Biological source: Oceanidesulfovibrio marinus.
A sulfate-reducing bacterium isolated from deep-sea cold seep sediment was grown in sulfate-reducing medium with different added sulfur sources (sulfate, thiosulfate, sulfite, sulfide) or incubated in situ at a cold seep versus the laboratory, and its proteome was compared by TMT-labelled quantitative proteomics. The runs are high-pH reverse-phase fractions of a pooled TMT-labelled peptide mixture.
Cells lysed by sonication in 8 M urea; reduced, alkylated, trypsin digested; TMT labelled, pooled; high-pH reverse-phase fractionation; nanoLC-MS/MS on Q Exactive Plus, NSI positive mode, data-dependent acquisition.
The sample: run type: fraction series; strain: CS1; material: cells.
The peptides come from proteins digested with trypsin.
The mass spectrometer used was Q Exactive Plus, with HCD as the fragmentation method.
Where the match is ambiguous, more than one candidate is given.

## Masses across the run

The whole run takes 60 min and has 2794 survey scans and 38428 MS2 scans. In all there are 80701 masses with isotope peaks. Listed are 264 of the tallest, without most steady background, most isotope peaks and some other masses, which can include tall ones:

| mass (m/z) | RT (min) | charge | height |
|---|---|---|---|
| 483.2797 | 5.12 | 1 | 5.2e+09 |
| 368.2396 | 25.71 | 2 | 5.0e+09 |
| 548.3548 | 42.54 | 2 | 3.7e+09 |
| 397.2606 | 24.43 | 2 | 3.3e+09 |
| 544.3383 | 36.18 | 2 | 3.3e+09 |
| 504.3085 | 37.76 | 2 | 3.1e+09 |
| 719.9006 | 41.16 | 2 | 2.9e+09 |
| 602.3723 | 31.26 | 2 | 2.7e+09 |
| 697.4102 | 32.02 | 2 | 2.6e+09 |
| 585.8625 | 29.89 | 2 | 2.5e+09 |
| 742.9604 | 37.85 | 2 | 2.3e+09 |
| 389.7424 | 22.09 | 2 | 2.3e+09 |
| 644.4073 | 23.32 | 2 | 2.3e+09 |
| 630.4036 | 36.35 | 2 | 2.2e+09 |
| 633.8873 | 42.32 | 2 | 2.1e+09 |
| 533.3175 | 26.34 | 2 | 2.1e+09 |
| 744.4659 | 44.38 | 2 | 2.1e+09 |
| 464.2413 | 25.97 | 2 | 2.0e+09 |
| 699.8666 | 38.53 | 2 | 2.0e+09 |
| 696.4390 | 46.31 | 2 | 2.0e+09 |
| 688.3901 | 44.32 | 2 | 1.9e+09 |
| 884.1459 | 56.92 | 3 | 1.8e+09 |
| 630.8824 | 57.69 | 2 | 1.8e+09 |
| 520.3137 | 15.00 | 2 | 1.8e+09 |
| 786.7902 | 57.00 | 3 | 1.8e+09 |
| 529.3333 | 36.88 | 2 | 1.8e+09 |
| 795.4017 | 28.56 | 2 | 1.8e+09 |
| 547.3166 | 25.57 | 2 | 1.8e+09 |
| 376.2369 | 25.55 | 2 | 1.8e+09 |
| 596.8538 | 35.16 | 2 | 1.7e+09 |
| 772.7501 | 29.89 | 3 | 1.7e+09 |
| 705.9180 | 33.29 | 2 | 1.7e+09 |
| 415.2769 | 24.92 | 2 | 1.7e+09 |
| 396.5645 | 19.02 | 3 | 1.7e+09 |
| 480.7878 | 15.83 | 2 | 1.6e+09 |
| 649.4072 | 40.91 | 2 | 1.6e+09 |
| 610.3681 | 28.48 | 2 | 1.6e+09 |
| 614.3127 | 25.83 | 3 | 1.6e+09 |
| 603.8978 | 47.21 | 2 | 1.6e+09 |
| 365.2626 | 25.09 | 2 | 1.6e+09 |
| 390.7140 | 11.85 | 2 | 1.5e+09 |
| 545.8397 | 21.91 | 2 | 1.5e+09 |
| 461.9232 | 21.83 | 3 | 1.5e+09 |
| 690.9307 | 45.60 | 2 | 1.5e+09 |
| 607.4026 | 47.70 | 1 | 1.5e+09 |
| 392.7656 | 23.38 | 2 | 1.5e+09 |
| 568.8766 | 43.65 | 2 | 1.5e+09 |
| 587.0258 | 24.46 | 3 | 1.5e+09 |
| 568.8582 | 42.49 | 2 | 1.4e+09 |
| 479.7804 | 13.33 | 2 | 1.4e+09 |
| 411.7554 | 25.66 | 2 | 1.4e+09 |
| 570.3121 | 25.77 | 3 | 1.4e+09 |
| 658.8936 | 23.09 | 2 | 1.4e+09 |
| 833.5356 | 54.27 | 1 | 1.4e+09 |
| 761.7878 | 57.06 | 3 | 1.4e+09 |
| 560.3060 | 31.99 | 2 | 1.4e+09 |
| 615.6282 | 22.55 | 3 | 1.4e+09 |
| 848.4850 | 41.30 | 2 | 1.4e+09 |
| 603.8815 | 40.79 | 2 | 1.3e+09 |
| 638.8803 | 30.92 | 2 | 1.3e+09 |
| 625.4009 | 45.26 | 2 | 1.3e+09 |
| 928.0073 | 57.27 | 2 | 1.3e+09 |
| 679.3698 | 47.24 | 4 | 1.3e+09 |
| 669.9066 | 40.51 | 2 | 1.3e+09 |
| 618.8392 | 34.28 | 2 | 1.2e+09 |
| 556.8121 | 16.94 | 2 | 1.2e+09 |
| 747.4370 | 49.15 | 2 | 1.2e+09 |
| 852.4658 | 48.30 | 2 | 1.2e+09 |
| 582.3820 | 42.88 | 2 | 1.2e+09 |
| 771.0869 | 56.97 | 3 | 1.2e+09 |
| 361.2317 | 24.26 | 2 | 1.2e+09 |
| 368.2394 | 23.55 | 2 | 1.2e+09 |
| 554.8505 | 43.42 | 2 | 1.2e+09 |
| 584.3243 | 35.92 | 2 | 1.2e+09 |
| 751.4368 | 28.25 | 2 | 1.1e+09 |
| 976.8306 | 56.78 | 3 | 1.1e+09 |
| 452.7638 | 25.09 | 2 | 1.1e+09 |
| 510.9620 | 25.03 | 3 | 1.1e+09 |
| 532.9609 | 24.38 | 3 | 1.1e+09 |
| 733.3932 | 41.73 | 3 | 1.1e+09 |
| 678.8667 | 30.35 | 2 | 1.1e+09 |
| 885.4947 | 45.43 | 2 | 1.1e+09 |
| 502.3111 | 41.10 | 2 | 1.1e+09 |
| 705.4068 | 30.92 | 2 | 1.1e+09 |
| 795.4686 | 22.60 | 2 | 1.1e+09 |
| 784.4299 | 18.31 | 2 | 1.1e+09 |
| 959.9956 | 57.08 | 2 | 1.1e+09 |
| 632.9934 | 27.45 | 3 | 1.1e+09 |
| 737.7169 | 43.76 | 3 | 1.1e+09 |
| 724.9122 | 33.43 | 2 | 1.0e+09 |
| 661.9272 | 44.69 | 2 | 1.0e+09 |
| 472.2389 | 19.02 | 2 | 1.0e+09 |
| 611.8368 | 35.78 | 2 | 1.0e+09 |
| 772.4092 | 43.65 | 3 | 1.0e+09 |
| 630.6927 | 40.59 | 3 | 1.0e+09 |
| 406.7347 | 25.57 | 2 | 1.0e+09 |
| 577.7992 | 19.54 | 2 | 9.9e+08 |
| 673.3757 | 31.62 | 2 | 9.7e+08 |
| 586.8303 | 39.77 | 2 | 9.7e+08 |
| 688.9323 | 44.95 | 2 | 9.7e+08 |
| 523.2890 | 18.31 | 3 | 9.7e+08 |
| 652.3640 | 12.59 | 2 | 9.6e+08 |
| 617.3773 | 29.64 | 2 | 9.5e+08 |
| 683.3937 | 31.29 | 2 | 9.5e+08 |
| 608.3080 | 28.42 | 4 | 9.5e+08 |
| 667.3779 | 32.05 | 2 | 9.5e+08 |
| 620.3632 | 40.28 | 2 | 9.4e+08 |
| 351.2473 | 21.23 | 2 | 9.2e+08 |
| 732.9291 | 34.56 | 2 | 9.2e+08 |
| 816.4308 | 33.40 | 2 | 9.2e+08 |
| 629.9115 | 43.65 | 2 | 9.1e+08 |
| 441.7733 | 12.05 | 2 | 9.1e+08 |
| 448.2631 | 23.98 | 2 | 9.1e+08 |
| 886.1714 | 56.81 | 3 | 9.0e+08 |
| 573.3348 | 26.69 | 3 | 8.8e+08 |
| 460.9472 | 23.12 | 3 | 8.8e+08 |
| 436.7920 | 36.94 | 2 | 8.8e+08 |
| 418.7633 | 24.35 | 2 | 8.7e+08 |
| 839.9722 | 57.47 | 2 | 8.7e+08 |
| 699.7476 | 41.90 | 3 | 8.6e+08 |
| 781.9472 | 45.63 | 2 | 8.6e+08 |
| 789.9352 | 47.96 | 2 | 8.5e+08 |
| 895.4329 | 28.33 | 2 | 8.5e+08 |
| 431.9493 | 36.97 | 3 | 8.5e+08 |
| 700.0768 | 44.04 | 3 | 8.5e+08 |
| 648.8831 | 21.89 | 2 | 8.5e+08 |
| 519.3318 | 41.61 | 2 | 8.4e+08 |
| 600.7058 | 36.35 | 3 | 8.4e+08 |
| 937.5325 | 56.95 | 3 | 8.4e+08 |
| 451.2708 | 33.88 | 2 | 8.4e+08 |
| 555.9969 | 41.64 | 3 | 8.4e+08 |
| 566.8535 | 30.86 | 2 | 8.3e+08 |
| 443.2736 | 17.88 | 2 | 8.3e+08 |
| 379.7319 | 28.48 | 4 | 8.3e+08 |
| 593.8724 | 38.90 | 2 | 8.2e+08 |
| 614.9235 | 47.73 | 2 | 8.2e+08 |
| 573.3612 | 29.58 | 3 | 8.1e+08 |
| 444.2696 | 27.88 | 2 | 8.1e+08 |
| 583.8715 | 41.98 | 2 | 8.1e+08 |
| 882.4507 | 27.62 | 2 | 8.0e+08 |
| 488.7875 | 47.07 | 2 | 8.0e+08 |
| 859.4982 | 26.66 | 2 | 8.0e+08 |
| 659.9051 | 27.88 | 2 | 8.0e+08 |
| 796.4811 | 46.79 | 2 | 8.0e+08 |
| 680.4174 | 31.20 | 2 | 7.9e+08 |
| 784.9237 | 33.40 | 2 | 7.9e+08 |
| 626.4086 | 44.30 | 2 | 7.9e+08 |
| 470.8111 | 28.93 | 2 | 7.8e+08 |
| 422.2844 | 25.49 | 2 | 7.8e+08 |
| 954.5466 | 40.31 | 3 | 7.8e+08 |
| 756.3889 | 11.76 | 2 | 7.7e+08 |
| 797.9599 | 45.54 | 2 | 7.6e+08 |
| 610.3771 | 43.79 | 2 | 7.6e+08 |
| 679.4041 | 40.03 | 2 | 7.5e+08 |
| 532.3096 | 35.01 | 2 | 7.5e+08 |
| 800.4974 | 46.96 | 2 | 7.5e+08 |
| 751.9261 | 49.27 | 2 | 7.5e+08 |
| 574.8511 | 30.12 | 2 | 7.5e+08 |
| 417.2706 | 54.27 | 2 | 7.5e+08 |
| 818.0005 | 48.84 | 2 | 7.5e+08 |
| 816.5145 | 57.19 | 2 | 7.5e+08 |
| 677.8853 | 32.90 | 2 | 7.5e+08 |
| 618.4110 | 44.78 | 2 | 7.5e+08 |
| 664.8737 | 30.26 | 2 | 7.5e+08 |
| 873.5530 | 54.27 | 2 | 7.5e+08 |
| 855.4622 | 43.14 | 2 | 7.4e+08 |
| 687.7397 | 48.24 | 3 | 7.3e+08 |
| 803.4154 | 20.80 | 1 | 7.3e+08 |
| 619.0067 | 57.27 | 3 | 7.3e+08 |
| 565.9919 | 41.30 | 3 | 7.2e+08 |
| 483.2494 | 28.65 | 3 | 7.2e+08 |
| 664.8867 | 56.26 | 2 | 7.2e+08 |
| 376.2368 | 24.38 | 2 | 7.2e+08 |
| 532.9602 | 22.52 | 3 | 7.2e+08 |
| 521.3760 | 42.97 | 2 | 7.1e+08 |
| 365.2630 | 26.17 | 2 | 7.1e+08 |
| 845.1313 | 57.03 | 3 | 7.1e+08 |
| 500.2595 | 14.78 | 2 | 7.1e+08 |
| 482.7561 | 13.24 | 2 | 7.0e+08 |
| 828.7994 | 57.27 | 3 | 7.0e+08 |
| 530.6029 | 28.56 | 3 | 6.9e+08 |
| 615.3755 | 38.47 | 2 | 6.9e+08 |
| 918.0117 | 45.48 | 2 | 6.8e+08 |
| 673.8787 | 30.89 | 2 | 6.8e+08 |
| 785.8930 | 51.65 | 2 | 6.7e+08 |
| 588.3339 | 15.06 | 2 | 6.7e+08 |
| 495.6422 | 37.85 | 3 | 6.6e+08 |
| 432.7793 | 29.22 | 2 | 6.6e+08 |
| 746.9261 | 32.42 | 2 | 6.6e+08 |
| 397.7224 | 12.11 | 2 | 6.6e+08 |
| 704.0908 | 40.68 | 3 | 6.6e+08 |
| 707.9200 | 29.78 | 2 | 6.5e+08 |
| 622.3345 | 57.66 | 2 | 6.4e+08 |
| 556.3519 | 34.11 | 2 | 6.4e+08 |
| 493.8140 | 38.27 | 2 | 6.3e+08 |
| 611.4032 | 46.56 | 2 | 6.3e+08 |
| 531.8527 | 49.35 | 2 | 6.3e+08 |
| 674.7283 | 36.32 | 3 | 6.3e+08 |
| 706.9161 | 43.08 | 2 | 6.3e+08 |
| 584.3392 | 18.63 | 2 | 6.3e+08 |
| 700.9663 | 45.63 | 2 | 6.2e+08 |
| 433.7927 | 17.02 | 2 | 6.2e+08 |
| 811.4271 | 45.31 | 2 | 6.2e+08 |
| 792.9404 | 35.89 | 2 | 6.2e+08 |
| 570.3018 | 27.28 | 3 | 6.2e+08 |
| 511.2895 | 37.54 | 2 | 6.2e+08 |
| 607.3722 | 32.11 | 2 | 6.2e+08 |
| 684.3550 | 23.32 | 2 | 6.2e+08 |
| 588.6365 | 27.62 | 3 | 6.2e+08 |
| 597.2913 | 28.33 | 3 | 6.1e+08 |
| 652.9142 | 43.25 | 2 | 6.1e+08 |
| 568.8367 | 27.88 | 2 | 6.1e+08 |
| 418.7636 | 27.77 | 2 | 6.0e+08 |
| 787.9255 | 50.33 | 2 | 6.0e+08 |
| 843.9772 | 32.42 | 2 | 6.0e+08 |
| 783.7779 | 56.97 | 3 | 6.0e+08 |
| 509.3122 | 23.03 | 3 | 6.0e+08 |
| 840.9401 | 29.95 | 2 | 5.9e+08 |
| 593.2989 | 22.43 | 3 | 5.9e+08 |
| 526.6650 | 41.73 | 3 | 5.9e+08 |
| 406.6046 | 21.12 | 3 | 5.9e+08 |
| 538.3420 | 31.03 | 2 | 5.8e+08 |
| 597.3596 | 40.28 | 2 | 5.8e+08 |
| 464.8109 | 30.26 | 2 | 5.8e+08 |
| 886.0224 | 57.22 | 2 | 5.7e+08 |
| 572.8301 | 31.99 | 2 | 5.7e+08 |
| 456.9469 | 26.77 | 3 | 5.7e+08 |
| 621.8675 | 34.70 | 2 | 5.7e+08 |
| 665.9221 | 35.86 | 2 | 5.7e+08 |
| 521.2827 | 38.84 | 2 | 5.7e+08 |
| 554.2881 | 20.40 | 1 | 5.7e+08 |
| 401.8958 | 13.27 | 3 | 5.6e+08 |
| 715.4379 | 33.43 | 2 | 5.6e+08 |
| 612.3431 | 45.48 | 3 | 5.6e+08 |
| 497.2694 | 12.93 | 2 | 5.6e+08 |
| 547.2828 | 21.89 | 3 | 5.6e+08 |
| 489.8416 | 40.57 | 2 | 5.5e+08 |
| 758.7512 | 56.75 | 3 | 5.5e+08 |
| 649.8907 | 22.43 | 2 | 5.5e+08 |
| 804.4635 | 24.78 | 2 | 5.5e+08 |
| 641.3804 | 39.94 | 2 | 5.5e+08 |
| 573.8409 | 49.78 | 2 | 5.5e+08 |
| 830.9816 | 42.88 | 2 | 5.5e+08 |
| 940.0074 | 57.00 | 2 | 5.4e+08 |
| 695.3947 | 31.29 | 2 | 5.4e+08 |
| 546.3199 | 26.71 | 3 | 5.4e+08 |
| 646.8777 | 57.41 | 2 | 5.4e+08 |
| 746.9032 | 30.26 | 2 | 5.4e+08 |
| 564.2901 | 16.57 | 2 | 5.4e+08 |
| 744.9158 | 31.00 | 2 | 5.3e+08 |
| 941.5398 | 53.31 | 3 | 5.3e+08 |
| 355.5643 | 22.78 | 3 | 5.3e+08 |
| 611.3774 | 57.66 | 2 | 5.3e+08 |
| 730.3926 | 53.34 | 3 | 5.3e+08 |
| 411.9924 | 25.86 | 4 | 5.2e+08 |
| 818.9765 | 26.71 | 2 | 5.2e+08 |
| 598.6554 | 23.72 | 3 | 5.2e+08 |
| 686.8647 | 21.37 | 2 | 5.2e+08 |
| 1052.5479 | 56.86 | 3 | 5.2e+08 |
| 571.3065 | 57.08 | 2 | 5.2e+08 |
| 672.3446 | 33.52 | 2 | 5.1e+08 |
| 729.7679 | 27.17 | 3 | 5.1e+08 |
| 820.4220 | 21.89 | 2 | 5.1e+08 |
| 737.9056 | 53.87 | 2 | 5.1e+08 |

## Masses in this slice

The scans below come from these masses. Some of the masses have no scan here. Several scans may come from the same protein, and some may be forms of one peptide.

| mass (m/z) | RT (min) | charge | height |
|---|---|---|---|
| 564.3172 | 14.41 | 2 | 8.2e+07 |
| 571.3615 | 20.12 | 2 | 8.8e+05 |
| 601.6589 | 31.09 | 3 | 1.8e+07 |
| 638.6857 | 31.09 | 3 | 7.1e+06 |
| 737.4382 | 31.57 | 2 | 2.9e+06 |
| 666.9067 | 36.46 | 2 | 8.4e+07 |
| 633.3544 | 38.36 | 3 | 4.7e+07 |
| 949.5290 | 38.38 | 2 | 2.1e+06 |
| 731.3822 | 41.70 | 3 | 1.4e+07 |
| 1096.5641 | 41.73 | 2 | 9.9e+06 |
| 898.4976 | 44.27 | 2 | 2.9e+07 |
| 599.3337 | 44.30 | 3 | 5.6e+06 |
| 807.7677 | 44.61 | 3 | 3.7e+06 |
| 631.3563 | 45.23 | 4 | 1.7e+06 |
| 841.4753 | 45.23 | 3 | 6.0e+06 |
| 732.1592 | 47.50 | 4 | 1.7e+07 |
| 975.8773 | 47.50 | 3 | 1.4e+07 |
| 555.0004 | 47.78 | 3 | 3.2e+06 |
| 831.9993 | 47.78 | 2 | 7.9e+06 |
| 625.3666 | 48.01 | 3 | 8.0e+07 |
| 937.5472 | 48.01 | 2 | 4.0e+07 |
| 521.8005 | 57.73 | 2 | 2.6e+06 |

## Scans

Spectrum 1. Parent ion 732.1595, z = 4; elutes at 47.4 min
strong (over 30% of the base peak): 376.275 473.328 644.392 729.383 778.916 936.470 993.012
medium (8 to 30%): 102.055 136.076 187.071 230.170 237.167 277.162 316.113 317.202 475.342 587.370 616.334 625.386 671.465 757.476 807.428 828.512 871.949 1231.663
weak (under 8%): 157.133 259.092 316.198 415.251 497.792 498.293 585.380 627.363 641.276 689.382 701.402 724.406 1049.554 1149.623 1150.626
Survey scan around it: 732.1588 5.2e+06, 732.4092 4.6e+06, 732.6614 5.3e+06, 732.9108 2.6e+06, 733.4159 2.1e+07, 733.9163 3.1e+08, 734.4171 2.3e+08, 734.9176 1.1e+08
Match: (tmt)-GQPLPLHSGDPEVGEEILAIGNPK(tmt) [0.99]
Source protein: Trypsin-like peptidase domain-containing protein (DQK91_21055, A0A6P1ZCA3)
Assigned peaks: imm E = 102.055, int. GE = 187.071, cleaved tag = 230.170, y2^2 = 237.167, int. EE = 259.092, int. GEE = 316.113, y1 = 376.275, b2 = 415.251, y2 = 473.328, y3 = 587.370, b10^2 = 616.334, b4 = 625.386, y4-NH3 = 627.363, int. PEVGEE = 641.276, y4 = 644.392, b12^2 = 729.383, y5 = 757.476, b13^2 = 778.916, b14^2 = 807.428, y6 = 828.512, b15^2 = 871.949, b16^2 = 936.470, b17^2 = 993.012, b18^2 = 1049.554, b10 = 1231.663

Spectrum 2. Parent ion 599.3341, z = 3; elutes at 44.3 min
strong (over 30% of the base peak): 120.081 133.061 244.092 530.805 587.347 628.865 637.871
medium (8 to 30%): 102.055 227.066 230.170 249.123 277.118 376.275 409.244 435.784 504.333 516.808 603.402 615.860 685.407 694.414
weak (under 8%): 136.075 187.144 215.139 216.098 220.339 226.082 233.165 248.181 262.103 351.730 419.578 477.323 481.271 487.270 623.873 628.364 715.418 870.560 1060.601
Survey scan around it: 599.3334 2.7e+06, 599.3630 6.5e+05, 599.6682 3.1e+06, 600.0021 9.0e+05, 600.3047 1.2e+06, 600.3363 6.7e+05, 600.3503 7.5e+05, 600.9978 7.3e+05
Match: (tmt)-K(tmt)DDSGVITIFEN [0.99]
Source protein: Trypsin-like peptidase domain-containing protein (DQK91_21055, A0A6P1ZCA3)
Assigned peaks: imm E = 102.055, imm F = 120.081, y1 = 133.061, int. IT-CO = 187.144, int. IT = 215.139, cleaved tag = 230.170, y2-H2O = 244.092, int. FE-CO = 249.123, y2 = 262.103, int. FE = 277.118, b2^2 = 351.730, b3^2 = 409.244, b5^2 = 481.271, b6^2 = 530.805, b7^2 = 587.347, b8-H2O^2 = 628.865, b8^2 = 637.871, b9-H2O^2 = 685.407, b9^2 = 694.414, b6 = 1060.601

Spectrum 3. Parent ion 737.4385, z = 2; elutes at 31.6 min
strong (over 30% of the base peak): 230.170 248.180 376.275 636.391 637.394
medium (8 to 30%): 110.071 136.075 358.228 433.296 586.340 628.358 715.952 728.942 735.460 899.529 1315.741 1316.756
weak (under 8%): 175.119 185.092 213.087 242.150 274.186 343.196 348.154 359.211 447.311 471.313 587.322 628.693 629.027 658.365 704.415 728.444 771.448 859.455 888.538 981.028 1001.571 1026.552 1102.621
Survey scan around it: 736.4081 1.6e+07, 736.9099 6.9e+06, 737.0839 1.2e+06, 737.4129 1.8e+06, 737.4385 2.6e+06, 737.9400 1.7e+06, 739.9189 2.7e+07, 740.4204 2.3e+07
Match: (tmt)-QIDALAAQ(deam)GK(tmt) [0.85]
Source protein: 3-methyl-2-oxobutanoate dehydrogenase subunit VorB (vorB, A0A6P1ZL90)
Assigned peaks: cleaved tag = 230.170, b1 = 358.228, y1 = 376.275, y2 = 433.296, b2 = 471.313, b3 = 586.340, y5 = 704.415, y7 = 888.538

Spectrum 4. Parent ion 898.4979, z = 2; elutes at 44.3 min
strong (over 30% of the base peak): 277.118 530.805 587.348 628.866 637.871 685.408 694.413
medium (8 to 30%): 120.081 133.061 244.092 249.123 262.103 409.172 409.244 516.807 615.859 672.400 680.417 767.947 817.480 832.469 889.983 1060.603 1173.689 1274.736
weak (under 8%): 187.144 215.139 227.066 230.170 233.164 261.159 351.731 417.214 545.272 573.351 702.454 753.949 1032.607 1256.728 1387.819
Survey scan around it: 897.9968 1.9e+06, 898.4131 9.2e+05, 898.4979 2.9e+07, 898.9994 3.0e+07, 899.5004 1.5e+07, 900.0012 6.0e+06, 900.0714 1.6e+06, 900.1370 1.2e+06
Same neutral mass as scan 2, in a different charge state and at about the same time. The peaks in common include that scan's b6, b6^2, b7^2, b8^2, b9^2, y1 and y2.
Match: (tmt)-K(tmt)DDSGVITIFEN [0.99]
Source protein: Trypsin-like peptidase domain-containing protein (DQK91_21055, A0A6P1ZCA3)
Assigned peaks: imm F = 120.081, y1 = 133.061, int. IT-CO = 187.144, int. IT = 215.139, cleaved tag = 230.170, int. IF-CO = 233.164, y2-H2O = 244.092, int. FE-CO = 249.123, int. IF = 261.159, y2 = 262.103, int. FE = 277.118, y3 = 409.172, b6^2 = 530.805, b7^2 = 587.348, b8-H2O^2 = 628.866, b8^2 = 637.871, b9-H2O^2 = 685.408, b9^2 = 694.413, b2 = 702.454, b10^2 = 767.947, b3 = 817.480, b11^2 = 832.469, parent-NH3^2 = 889.983, a6 = 1032.607, b6 = 1060.603, b7 = 1173.689, b8-H2O = 1256.728, b8 = 1274.736, b9 = 1387.819

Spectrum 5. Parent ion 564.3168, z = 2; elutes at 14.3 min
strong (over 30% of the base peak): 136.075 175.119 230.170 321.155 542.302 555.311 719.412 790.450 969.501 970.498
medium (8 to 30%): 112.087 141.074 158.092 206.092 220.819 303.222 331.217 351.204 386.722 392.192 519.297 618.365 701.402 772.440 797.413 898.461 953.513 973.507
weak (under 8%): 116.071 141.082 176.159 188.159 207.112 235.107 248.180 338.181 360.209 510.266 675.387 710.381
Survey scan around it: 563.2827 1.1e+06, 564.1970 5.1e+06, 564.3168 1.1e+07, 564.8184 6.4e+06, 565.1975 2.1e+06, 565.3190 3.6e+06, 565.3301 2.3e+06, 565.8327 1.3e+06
Match: (tmt)-TSTVTAYR [0.99]
Source protein: SH3 domain-containing protein (E8L03_16410, A0ABX6NK61)
Assigned peaks: imm R-NH3 = 112.087, imm Y = 136.075, y1-NH3 = 158.092, y1 = 175.119, int. AY-CO = 207.112, cleaved tag = 230.170, int. AY = 235.107, a1 = 303.222, y2-NH3 = 321.155, b1 = 331.217, y2 = 338.181, y3-NH3 = 392.192, y4 = 510.266, b3 = 519.297, parent-H2O^2 = 555.311, b4 = 618.365, b5-H2O = 701.402, y6 = 710.381, b5 = 719.412, b6-H2O = 772.440, b6 = 790.450, y7 = 797.413, b7 = 953.513

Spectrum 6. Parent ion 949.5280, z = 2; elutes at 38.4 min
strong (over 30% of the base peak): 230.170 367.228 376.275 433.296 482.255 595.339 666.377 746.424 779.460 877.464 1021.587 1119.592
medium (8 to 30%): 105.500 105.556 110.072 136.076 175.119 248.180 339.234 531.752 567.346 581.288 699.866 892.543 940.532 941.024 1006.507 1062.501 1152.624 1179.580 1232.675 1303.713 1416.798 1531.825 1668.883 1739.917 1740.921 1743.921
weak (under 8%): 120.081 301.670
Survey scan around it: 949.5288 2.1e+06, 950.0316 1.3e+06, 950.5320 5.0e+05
Match: (tmt)-HDIAILEMPSEGK(tmt) [0.99]
Source protein: Trypsin-like peptidase domain-containing protein (DQK91_21055, A0A6P1ZCA3)
Assigned peaks: imm H = 110.072, cleaved tag = 230.170, a1 = 339.234, b1 = 367.228, y1 = 376.275, y2 = 433.296, b2 = 482.255, a3 = 567.346, b3 = 595.339, b4 = 666.377, y5 = 746.424, b5 = 779.460, y6 = 877.464, b6 = 892.543, y7 = 1006.507, b7 = 1021.587, y8 = 1119.592, b8 = 1152.624, y9 = 1232.675, y10 = 1303.713, y11 = 1416.798, y12 = 1531.825

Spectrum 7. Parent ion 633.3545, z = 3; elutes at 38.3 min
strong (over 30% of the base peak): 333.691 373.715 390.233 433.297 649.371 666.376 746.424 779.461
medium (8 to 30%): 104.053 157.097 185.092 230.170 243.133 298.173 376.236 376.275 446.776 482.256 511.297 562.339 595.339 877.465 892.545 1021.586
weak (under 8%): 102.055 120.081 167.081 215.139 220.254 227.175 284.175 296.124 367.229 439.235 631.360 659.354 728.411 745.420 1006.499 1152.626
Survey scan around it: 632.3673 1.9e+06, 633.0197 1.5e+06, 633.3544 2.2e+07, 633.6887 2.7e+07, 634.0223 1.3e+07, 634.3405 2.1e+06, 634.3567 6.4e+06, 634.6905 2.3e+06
Same neutral mass as scan 6, at another charge and at about the same time. The peaks in common include that scan's b6, b7, b8, y1, y2, y5, y6 and y7.
Match: (tmt)-HDIAILEMPSEGK(tmt) [0.99]
Source protein: Trypsin-like peptidase domain-containing protein (DQK91_21055, A0A6P1ZCA3)
Assigned peaks: imm E = 102.055, imm M = 104.053, int. PS-CO = 157.097, int. PS-H2O = 167.081, int. PS = 185.092, int. LE-CO = 215.139, int. IL = 227.175, cleaved tag = 230.170, int. LE = 243.133, b3^2 = 298.173, b4^2 = 333.691, b1 = 367.229, y5^2 = 373.715, y1 = 376.275, b5^2 = 390.233, y2 = 433.297, y6^2 = 439.235, b6^2 = 446.776, b2 = 482.256, b7^2 = 511.297, y3 = 562.339, b3 = 595.339, y4-H2O = 631.360, y4 = 649.371, b4 = 666.376, y5-H2O = 728.411, y5 = 746.424, b5 = 779.461, y6 = 877.465, b6 = 892.545, y7 = 1006.499, b7 = 1021.586, b8 = 1152.626

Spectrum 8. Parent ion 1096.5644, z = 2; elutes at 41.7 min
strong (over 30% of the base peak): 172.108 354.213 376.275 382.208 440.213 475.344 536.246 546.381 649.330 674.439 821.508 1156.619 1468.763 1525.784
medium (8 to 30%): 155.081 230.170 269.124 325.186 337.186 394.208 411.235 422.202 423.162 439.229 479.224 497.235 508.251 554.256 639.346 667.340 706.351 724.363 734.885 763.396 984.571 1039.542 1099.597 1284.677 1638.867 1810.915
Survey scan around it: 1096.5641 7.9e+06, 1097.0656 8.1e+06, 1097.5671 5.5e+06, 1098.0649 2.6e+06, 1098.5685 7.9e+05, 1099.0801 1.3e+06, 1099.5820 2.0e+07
Match: GGPGLGDIGPSQGDYFQAVK(tmt) [0.99]
Source protein: 3-methyl-2-oxobutanoate dehydrogenase subunit VorB (vorB, A0A6P1ZL90)
Assigned peaks: int. GP = 155.081, cleaved tag = 230.170, b4 = 269.124, int. GPGL = 325.186, a5 = 354.213, y1 = 376.275, b5 = 382.208, a6 = 411.235, b6 = 439.229, int. PGLGD = 440.213, y2 = 475.344, b7-H2O = 536.246, y3 = 546.381, b7 = 554.256, a8 = 639.346, b8-H2O = 649.330, b8 = 667.340, y4 = 674.439, b9-H2O = 706.351, b9 = 724.363, y11^2 = 734.885, y12^2 = 763.396, y5 = 821.508, y6 = 984.571, y18^2 = 1039.542, y7 = 1099.597, y8 = 1156.619, y9 = 1284.677, y11 = 1468.763, y12 = 1525.784, y13 = 1638.867, y15 = 1810.915

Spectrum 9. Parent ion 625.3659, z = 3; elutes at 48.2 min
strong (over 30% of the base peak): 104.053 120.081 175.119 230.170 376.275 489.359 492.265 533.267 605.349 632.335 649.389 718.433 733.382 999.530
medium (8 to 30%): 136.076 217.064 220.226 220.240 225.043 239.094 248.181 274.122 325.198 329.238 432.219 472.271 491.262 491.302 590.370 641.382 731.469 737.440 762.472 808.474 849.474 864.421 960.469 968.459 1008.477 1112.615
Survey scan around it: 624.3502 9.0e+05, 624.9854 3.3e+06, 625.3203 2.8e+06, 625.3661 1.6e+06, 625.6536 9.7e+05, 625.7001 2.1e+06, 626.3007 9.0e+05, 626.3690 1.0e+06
Match: (tmt)-PNVTVDSGILC(cam)LK(tmt) [0.99]
Source protein: Gamma-glutamyl phosphate reductase (proA, A0ABX6NCR7)
Assigned peaks: cleaved tag = 230.170, y3^2 = 325.198, y1 = 376.275, y2 = 489.359, b4 = 641.382, y3 = 649.389, y4 = 762.472, b8 = 999.530, b9 = 1112.615

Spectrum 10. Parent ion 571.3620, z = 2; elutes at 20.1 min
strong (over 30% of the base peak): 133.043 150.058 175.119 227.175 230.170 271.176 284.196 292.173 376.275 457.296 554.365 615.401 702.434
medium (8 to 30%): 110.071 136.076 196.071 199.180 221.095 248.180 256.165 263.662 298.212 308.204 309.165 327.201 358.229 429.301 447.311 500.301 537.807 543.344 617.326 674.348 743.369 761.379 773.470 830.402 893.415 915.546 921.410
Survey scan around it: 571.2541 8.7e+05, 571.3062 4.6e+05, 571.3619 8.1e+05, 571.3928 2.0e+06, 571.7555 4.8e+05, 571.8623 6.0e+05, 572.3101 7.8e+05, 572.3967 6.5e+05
Match: ILAAASPAAK(tmt) [0.99]
Source protein: Gamma-glutamyl phosphate reductase (proA, A0ABX6NCR7)
Assigned peaks: a2 = 199.180, b2 = 227.175, cleaved tag = 230.170, int. LAA = 256.165, b3 = 298.212, int. LAAA = 327.201, y1 = 376.275, y2-H2O = 429.301, y2 = 447.311, y4 = 615.401, y5 = 702.434, y6 = 773.470, y8 = 915.546

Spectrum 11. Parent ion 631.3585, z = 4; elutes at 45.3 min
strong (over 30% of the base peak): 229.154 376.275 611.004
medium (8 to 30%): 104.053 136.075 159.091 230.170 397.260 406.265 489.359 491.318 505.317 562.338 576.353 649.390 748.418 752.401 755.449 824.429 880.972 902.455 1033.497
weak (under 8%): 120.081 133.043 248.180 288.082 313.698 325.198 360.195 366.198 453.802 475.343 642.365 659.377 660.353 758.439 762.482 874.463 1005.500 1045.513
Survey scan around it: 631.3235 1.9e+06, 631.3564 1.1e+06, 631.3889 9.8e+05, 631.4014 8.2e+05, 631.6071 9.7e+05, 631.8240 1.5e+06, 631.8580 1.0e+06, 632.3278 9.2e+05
Against scan 9, this peptide measures about 648.33 Da heavier. Recurring here: that scan's y1, y2, y3 and y3^2.
Match: (tmt)-IYESRPNVTVDSGILC(cam)LK(tmt) [0.90]
Source protein: Gamma-glutamyl phosphate reductase (proA, A0ABX6NCR7)
Assigned peaks: imm C(cam) = 133.043, imm Y = 136.075, cleaved tag = 230.170, y3^2 = 325.198, y1 = 376.275, y2 = 489.359, y3 = 649.390, b11^2 = 752.401, b13^2 = 824.429, b14^2 = 880.972

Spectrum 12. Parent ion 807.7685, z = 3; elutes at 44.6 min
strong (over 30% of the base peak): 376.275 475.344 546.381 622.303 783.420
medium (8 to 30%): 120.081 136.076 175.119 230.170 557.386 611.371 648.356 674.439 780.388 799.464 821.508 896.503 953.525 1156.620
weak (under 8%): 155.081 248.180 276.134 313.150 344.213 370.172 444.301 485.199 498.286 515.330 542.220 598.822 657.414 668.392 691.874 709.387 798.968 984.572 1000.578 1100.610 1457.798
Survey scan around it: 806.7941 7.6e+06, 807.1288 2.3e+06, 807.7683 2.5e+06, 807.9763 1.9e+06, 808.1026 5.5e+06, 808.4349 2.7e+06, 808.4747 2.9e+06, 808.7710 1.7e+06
Compared with scan 8, this peptide measures about 229.17 Da heavier. The peaks in common include that scan's y1, y2, y3, y4, y5, y6 and y8. Moved by the same mass: that scan's b4 to 498.286, b5 to 611.371, b6 to 668.392, b7 to 783.420, b8 to 896.503.
Match: (tmt)-GGPGLGDIGPSQGDYFQAVK(tmt) [0.99]
Source protein: 3-methyl-2-oxobutanoate dehydrogenase subunit VorB (vorB, A0A6P1ZL90)
Assigned peaks: imm F = 120.081, imm Y = 136.076, int. GP = 155.081, cleaved tag = 230.170, int. FQ = 276.134, int. PSQ = 313.150, b2 = 344.213, int. GPSQ = 370.172, y1 = 376.275, y2 = 475.344, int. PSQGD = 485.199, b4 = 498.286, y3 = 546.381, b5 = 611.371, y4-NH3 = 657.414, b6 = 668.392, y4 = 674.439, b7 = 783.420, y5 = 821.508, b8 = 896.503, b9 = 953.525, y6 = 984.572, y8 = 1156.620

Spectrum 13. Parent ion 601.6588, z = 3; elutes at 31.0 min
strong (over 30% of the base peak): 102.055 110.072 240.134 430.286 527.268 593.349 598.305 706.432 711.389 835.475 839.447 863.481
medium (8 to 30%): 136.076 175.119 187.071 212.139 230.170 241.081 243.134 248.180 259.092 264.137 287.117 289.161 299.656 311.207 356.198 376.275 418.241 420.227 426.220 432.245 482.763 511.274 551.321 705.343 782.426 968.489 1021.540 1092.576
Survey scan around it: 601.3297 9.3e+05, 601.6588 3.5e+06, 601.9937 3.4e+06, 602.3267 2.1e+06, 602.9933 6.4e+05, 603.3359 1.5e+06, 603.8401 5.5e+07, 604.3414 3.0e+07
Match: (tmt)-SLYLEEGALATHNR [0.99]
Source protein: 3-methyl-2-oxobutanoate dehydrogenase subunit VorB (vorB, A0A6P1ZL90)
Assigned peaks: imm E = 102.055, imm H = 110.072, imm Y = 136.076, y1 = 175.119, int. EG = 187.071, cleaved tag = 230.170, int. EE-H2O = 241.081, int. LE = 243.134, int. EE = 259.092, y4^2 = 264.137, y2 = 289.161, y5^2 = 299.656, y6^2 = 356.198, y8^2 = 420.227, y3 = 426.220, b2 = 430.286, y4 = 527.268, b3 = 593.349, y5 = 598.305, b4 = 706.432, y6 = 711.389, y7 = 782.426, b5 = 835.475, y8 = 839.447, y9 = 968.489, b7 = 1021.540, b8 = 1092.576

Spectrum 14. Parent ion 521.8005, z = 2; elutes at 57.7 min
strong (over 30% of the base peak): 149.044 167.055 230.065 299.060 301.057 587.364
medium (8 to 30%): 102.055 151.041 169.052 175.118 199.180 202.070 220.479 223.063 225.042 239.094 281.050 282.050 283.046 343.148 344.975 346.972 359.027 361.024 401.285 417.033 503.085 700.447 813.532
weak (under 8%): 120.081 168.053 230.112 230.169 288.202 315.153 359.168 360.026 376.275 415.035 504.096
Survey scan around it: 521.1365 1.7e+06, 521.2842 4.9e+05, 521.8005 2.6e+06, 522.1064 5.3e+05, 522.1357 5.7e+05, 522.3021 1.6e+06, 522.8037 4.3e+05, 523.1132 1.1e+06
Match: unknown

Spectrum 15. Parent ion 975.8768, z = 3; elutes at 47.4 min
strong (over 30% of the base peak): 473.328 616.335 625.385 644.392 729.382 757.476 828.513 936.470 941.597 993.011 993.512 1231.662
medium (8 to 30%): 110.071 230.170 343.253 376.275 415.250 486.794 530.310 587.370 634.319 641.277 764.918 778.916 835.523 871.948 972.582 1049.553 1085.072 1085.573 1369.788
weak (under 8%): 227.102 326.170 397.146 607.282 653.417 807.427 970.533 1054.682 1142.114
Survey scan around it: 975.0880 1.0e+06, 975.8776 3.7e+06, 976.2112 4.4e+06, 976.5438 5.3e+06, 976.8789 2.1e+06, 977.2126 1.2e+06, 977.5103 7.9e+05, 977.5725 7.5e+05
Same neutral mass as scan 1, at another charge and at about the same time. Shared peaks include that scan's b17^2, b18^2, y1, y2, y3, y4, y5 and y6.
Match: (tmt)-GQPLPLHSGDPEVGEEILAIGNPK(tmt) [0.99]
Source protein: Trypsin-like peptidase domain-containing protein (DQK91_21055, A0A6P1ZCA3)
Assigned peaks: imm H = 110.071, int. PE = 227.102, cleaved tag = 230.170, int. PEV = 326.170, y1 = 376.275, int. HSGD = 397.146, b2 = 415.250, y2 = 473.328, b7^2 = 486.794, b8^2 = 530.310, y3 = 587.370, int. PLHSGD = 607.282, b10^2 = 616.335, b4 = 625.385, int. PEVGEE = 641.277, y4 = 644.392, b12^2 = 729.382, y5 = 757.476, b13^2 = 778.916, b14^2 = 807.427, y6 = 828.513, b6 = 835.523, b15^2 = 871.948, b16^2 = 936.470, y7 = 941.597, b7 = 972.582, b17^2 = 993.011, b17^2 isotope = 993.512, b18^2 = 1049.553, y8 = 1054.682, b19^2 = 1085.072, b19^2 isotope = 1085.573, y20-H2O^2 = 1142.114, b10 = 1231.662, y11 = 1369.788

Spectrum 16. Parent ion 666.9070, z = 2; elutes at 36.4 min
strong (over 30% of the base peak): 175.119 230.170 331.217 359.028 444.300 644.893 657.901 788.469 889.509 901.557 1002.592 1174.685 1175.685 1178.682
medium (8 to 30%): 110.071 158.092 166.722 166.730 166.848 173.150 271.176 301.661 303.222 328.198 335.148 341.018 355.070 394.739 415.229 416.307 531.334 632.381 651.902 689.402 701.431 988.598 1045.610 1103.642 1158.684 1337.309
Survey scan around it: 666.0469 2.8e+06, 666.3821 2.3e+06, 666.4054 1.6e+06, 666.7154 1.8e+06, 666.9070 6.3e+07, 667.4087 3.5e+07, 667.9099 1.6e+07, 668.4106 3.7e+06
Match: (tmt)-TLSTGVISGLR [0.99]
Source protein: Trypsin-like peptidase domain-containing protein (DQK91_21055, A0A6P1ZCA3)
Assigned peaks: y1-NH3 = 158.092, y1 = 175.119, cleaved tag = 230.170, y2-NH3 = 271.176, a1 = 303.222, y3-NH3 = 328.198, b1 = 331.217, y4-NH3 = 415.229, a2 = 416.307, b2 = 444.300, b3 = 531.334, b4 = 632.381, parent-H2O^2 = 657.901, b5 = 689.402, y7 = 701.431, b6 = 788.469, y9 = 889.509, b7 = 901.557, b8 = 988.598, y10 = 1002.592, b9 = 1045.610, b10 = 1158.684

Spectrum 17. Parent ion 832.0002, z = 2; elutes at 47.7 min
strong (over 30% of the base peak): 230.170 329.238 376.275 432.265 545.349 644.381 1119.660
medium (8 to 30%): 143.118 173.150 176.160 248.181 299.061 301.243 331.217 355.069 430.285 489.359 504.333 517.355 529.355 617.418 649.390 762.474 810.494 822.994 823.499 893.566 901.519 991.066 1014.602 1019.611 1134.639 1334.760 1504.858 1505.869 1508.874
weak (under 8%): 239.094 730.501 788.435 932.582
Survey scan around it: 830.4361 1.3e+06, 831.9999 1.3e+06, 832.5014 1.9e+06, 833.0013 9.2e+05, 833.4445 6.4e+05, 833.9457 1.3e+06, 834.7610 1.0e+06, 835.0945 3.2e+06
Compared with scan 9, the neutral mass is about 211.09 Da lighter. The peaks in common include scan 9's y1, y2, y3 and y4. Moved by the same mass: scan 9's b4 to 430.285 (b2 here), b8 to 788.435 (b6 here), b9 to 901.519 (b7 here).
Match: (tmt)-VTVDSGILC(cam)LK(tmt) [0.99]
Source protein: Gamma-glutamyl phosphate reductase (proA, A0ABX6NCR7)
Assigned peaks: cleaved tag = 230.170, a1 = 301.243, b1 = 329.238, y1 = 376.275, b2 = 430.285, y2 = 489.359, b3 = 529.355, b4 = 644.381, y3 = 649.390, y4 = 762.474, b6 = 788.435, parent-H2O^2 = 822.994, b7 = 901.519, y6 = 932.582, b8 = 1014.602, y7 = 1019.611, y8 = 1134.639, y10 = 1334.760

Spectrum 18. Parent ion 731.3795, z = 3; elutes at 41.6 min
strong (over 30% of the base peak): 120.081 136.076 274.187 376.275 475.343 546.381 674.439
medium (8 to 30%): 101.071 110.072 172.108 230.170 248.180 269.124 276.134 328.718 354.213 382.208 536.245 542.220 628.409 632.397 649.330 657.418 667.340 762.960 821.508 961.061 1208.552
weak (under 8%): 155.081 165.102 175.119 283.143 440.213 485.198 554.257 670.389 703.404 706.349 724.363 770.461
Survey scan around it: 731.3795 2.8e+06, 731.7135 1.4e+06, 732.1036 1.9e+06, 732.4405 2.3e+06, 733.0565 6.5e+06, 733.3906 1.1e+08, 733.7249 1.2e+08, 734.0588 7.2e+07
Same neutral mass as scan 8, in a different charge state and at about the same time. The peaks in common include scan 8's b7, b8, b9, y1, y2, y3, y4 and y5.
Match: GGPGLGDIGPSQGDYFQAVK(tmt) [0.99]
Source protein: 3-methyl-2-oxobutanoate dehydrogenase subunit VorB (vorB, A0A6P1ZL90)
Assigned peaks: imm Q = 101.071, imm F = 120.081, imm Y = 136.076, int. GP = 155.081, cleaved tag = 230.170, b4 = 269.124, int. FQ = 276.134, a5 = 354.213, y1 = 376.275, b5 = 382.208, int. PGLGD = 440.213, y2 = 475.343, int. PSQGD = 485.198, b7-H2O = 536.245, y3 = 546.381, b7 = 554.257, b8-H2O = 649.330, y4-NH3 = 657.418, b8 = 667.340, y4 = 674.439, b9-H2O = 706.349, b9 = 724.363, y5 = 821.508, b14 = 1208.552

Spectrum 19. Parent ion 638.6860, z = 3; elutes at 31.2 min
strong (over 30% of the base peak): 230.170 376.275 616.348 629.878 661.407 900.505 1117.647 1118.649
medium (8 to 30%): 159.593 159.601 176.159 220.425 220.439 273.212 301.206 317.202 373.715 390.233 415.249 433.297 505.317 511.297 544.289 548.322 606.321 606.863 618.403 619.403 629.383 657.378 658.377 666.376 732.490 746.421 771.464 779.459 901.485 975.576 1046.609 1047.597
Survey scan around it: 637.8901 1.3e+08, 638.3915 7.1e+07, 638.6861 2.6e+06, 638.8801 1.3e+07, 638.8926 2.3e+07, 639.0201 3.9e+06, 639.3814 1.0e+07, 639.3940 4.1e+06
Against scan 7, the neutral mass is about 15.99 Da heavier. Shared peaks include that scan's b4, b5, b5^2, b7^2, y1, y2, y5 and y5^2.
Match: (tmt)-HDIAILEM(ox)PSEGK(tmt) [0.99]
Source protein: Trypsin-like peptidase domain-containing protein (DQK91_21055, A0A6P1ZCA3)
Assigned peaks: cleaved tag = 230.170, y5^2 = 373.715, y1 = 376.275, b5^2 = 390.233, y2 = 433.297, b7^2 = 511.297, b4 = 666.376, y5 = 746.421, b5 = 779.459
Further peaks fit a co-eluting peptide: (tmt)-SIADLGDK(tmt) [z=2] - y3 = 548.322, b4 = 616.348, y4 = 661.407, b7 = 901.485

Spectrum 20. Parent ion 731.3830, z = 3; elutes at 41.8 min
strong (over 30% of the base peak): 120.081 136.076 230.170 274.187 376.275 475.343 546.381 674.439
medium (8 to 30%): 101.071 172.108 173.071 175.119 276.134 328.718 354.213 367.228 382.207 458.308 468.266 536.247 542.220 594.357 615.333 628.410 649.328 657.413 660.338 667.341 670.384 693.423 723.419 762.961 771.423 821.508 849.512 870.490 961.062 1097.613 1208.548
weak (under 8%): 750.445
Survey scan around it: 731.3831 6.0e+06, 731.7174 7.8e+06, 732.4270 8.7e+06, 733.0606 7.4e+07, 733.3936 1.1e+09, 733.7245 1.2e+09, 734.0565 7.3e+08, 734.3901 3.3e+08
The same precursor as scan 18 and at about the same time. The peaks in common include scan 18's b5, b8, b14, y1, y2, y3, y4 and y5.
Match: GGPGLGDIGPSQGDYFQAVK(tmt) [0.90]
Source protein: 3-methyl-2-oxobutanoate dehydrogenase subunit VorB (vorB, A0A6P1ZL90)
Assigned peaks: imm Q = 101.071, imm F = 120.081, imm Y = 136.076, cleaved tag = 230.170, int. FQ = 276.134, a5 = 354.213, y1 = 376.275, b5 = 382.207, y2 = 475.343, b7-H2O = 536.247, y3 = 546.381, b8-H2O = 649.328, y4-NH3 = 657.413, b8 = 667.341, y4 = 674.439, y5 = 821.508, b14 = 1208.548

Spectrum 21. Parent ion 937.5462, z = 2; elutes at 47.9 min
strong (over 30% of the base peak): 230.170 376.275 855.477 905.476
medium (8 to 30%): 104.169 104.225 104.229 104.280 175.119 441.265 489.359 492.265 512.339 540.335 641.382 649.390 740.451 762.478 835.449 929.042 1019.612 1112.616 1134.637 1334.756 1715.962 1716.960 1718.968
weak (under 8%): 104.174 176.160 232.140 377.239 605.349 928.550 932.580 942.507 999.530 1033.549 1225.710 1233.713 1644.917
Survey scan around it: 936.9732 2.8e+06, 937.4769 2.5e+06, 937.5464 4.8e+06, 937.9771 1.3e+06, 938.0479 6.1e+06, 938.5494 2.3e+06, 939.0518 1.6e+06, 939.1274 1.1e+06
Same neutral mass as scan 9, at another charge and at about the same time. Shared peaks include that scan's b4, b8, b9, y1, y2, y3 and y4.
Match: (tmt)-PNVTVDSGILC(cam)LK(tmt) [0.99]
Source protein: Gamma-glutamyl phosphate reductase (proA, A0ABX6NCR7)
Assigned peaks: cleaved tag = 230.170, y1 = 376.275, b2 = 441.265, y2 = 489.359, a3 = 512.339, b3 = 540.335, b4 = 641.382, y3 = 649.390, b5 = 740.451, y4 = 762.478, b6 = 855.477, y6 = 932.580, b7 = 942.507, b8 = 999.530, y7 = 1019.612, b9 = 1112.616, y8 = 1134.637, b10 = 1225.710, y9 = 1233.713, y10 = 1334.756

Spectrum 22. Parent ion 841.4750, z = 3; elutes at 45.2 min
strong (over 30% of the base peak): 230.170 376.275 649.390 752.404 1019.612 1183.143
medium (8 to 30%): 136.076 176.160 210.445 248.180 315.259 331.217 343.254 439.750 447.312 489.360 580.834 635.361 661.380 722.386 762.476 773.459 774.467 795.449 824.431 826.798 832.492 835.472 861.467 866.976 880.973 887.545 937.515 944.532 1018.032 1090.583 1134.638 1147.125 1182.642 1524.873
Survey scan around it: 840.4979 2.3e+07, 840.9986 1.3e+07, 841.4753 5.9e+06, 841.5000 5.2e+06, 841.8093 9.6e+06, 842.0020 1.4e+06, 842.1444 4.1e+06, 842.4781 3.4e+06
Same neutral mass as scan 11, at another charge and at about the same time. Shared peaks include that scan's b11^2, b13^2, b14^2, y1, y2 and y3.
Match: (tmt)-IYESRPNVTVDSGILC(cam)LK(tmt) [0.99]
Source protein: Gamma-glutamyl phosphate reductase (proA, A0ABX6NCR7)
Assigned peaks: imm Y = 136.076, cleaved tag = 230.170, a1 = 315.259, b1 = 343.254, y1 = 376.275, b5^2 = 439.750, y2 = 489.360, b3 = 635.361, y3 = 649.390, b4 = 722.386, b11^2 = 752.404, y4 = 762.476, b13^2 = 824.431, parent-H2O^3 = 835.472, b5-NH3 = 861.467, b14^2 = 880.973, b15^2 = 937.515, y15^2 = 944.532, y7 = 1019.612, y17^2 = 1090.583, y8 = 1134.638

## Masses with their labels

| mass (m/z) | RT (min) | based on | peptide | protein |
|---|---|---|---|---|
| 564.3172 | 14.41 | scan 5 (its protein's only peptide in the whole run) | (tmt)-TSTVTAYR | SH3 domain-containing protein (A0ABX6NK61) (rests on one peptide) |
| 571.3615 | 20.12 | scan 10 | ILAAASPAAK(tmt) | proA |
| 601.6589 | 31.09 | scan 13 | (tmt)-SLYLEEGALATHNR | vorB |
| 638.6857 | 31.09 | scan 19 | (tmt)-HDIAILEM(ox)PSEGK(tmt) | Trypsin-like peptidase domain-containing protein (A0A6P1ZCA3) |
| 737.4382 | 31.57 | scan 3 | (tmt)-QIDALAAQ(deam)GK(tmt) | vorB |
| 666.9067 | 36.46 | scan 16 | (tmt)-TLSTGVISGLR | Trypsin-like peptidase domain-containing protein (A0A6P1ZCA3) |
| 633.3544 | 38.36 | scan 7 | (tmt)-HDIAILEMPSEGK(tmt) | Trypsin-like peptidase domain-containing protein (A0A6P1ZCA3) |
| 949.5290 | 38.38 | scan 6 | (tmt)-HDIAILEMPSEGK(tmt) | Trypsin-like peptidase domain-containing protein (A0A6P1ZCA3) |
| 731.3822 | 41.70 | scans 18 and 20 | GGPGLGDIGPSQGDYFQAVK(tmt) | vorB |
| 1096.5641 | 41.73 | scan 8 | GGPGLGDIGPSQGDYFQAVK(tmt) | vorB |
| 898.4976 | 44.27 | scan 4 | (tmt)-K(tmt)DDSGVITIFEN | Trypsin-like peptidase domain-containing protein (A0A6P1ZCA3) |
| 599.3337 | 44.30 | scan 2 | (tmt)-K(tmt)DDSGVITIFEN | Trypsin-like peptidase domain-containing protein (A0A6P1ZCA3) |
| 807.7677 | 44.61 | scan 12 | (tmt)-GGPGLGDIGPSQGDYFQAVK(tmt) | vorB |
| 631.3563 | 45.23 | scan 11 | (tmt)-IYESRPNVTVDSGILC(cam)LK(tmt) | proA |
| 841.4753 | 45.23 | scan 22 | (tmt)-IYESRPNVTVDSGILC(cam)LK(tmt) | proA |
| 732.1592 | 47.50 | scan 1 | (tmt)-GQPLPLHSGDPEVGEEILAIGNPK(tmt) | Trypsin-like peptidase domain-containing protein (A0A6P1ZCA3) |
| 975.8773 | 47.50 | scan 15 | (tmt)-GQPLPLHSGDPEVGEEILAIGNPK(tmt) | Trypsin-like peptidase domain-containing protein (A0A6P1ZCA3) |
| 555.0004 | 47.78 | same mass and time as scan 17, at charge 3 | (tmt)-VTVDSGILC(cam)LK(tmt) | proA |
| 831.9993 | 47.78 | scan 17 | (tmt)-VTVDSGILC(cam)LK(tmt) | proA |
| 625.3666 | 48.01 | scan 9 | (tmt)-PNVTVDSGILC(cam)LK(tmt) | proA |
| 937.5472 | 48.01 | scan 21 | (tmt)-PNVTVDSGILC(cam)LK(tmt) | proA |
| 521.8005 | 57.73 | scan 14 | unknown | - |

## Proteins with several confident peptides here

- Scans 1, 2, 4, 6, 7, 15, 16 and 19: 4 peptides of Trypsin-like peptidase domain-containing protein (DQK91_21055, A0A6P1ZCA3). These scans cover residues 105-141, 146-156 and 235-246 of its 246 residues.
- Scans 3, 8, 12, 13, 18 and 20: 3 peptides of 3-methyl-2-oxobutanoate dehydrogenase subunit VorB (vorB, A0A6P1ZL90). These scans cover residues 113-132, 221-234 and 300-309 of its 362 residues.
- Scans 9, 10, 11, 17, 21 and 22: 4 peptides of Gamma-glutamyl phosphate reductase (proA, A0ABX6NCR7). These scans cover residues 23-32 and 126-143 of its 422 residues.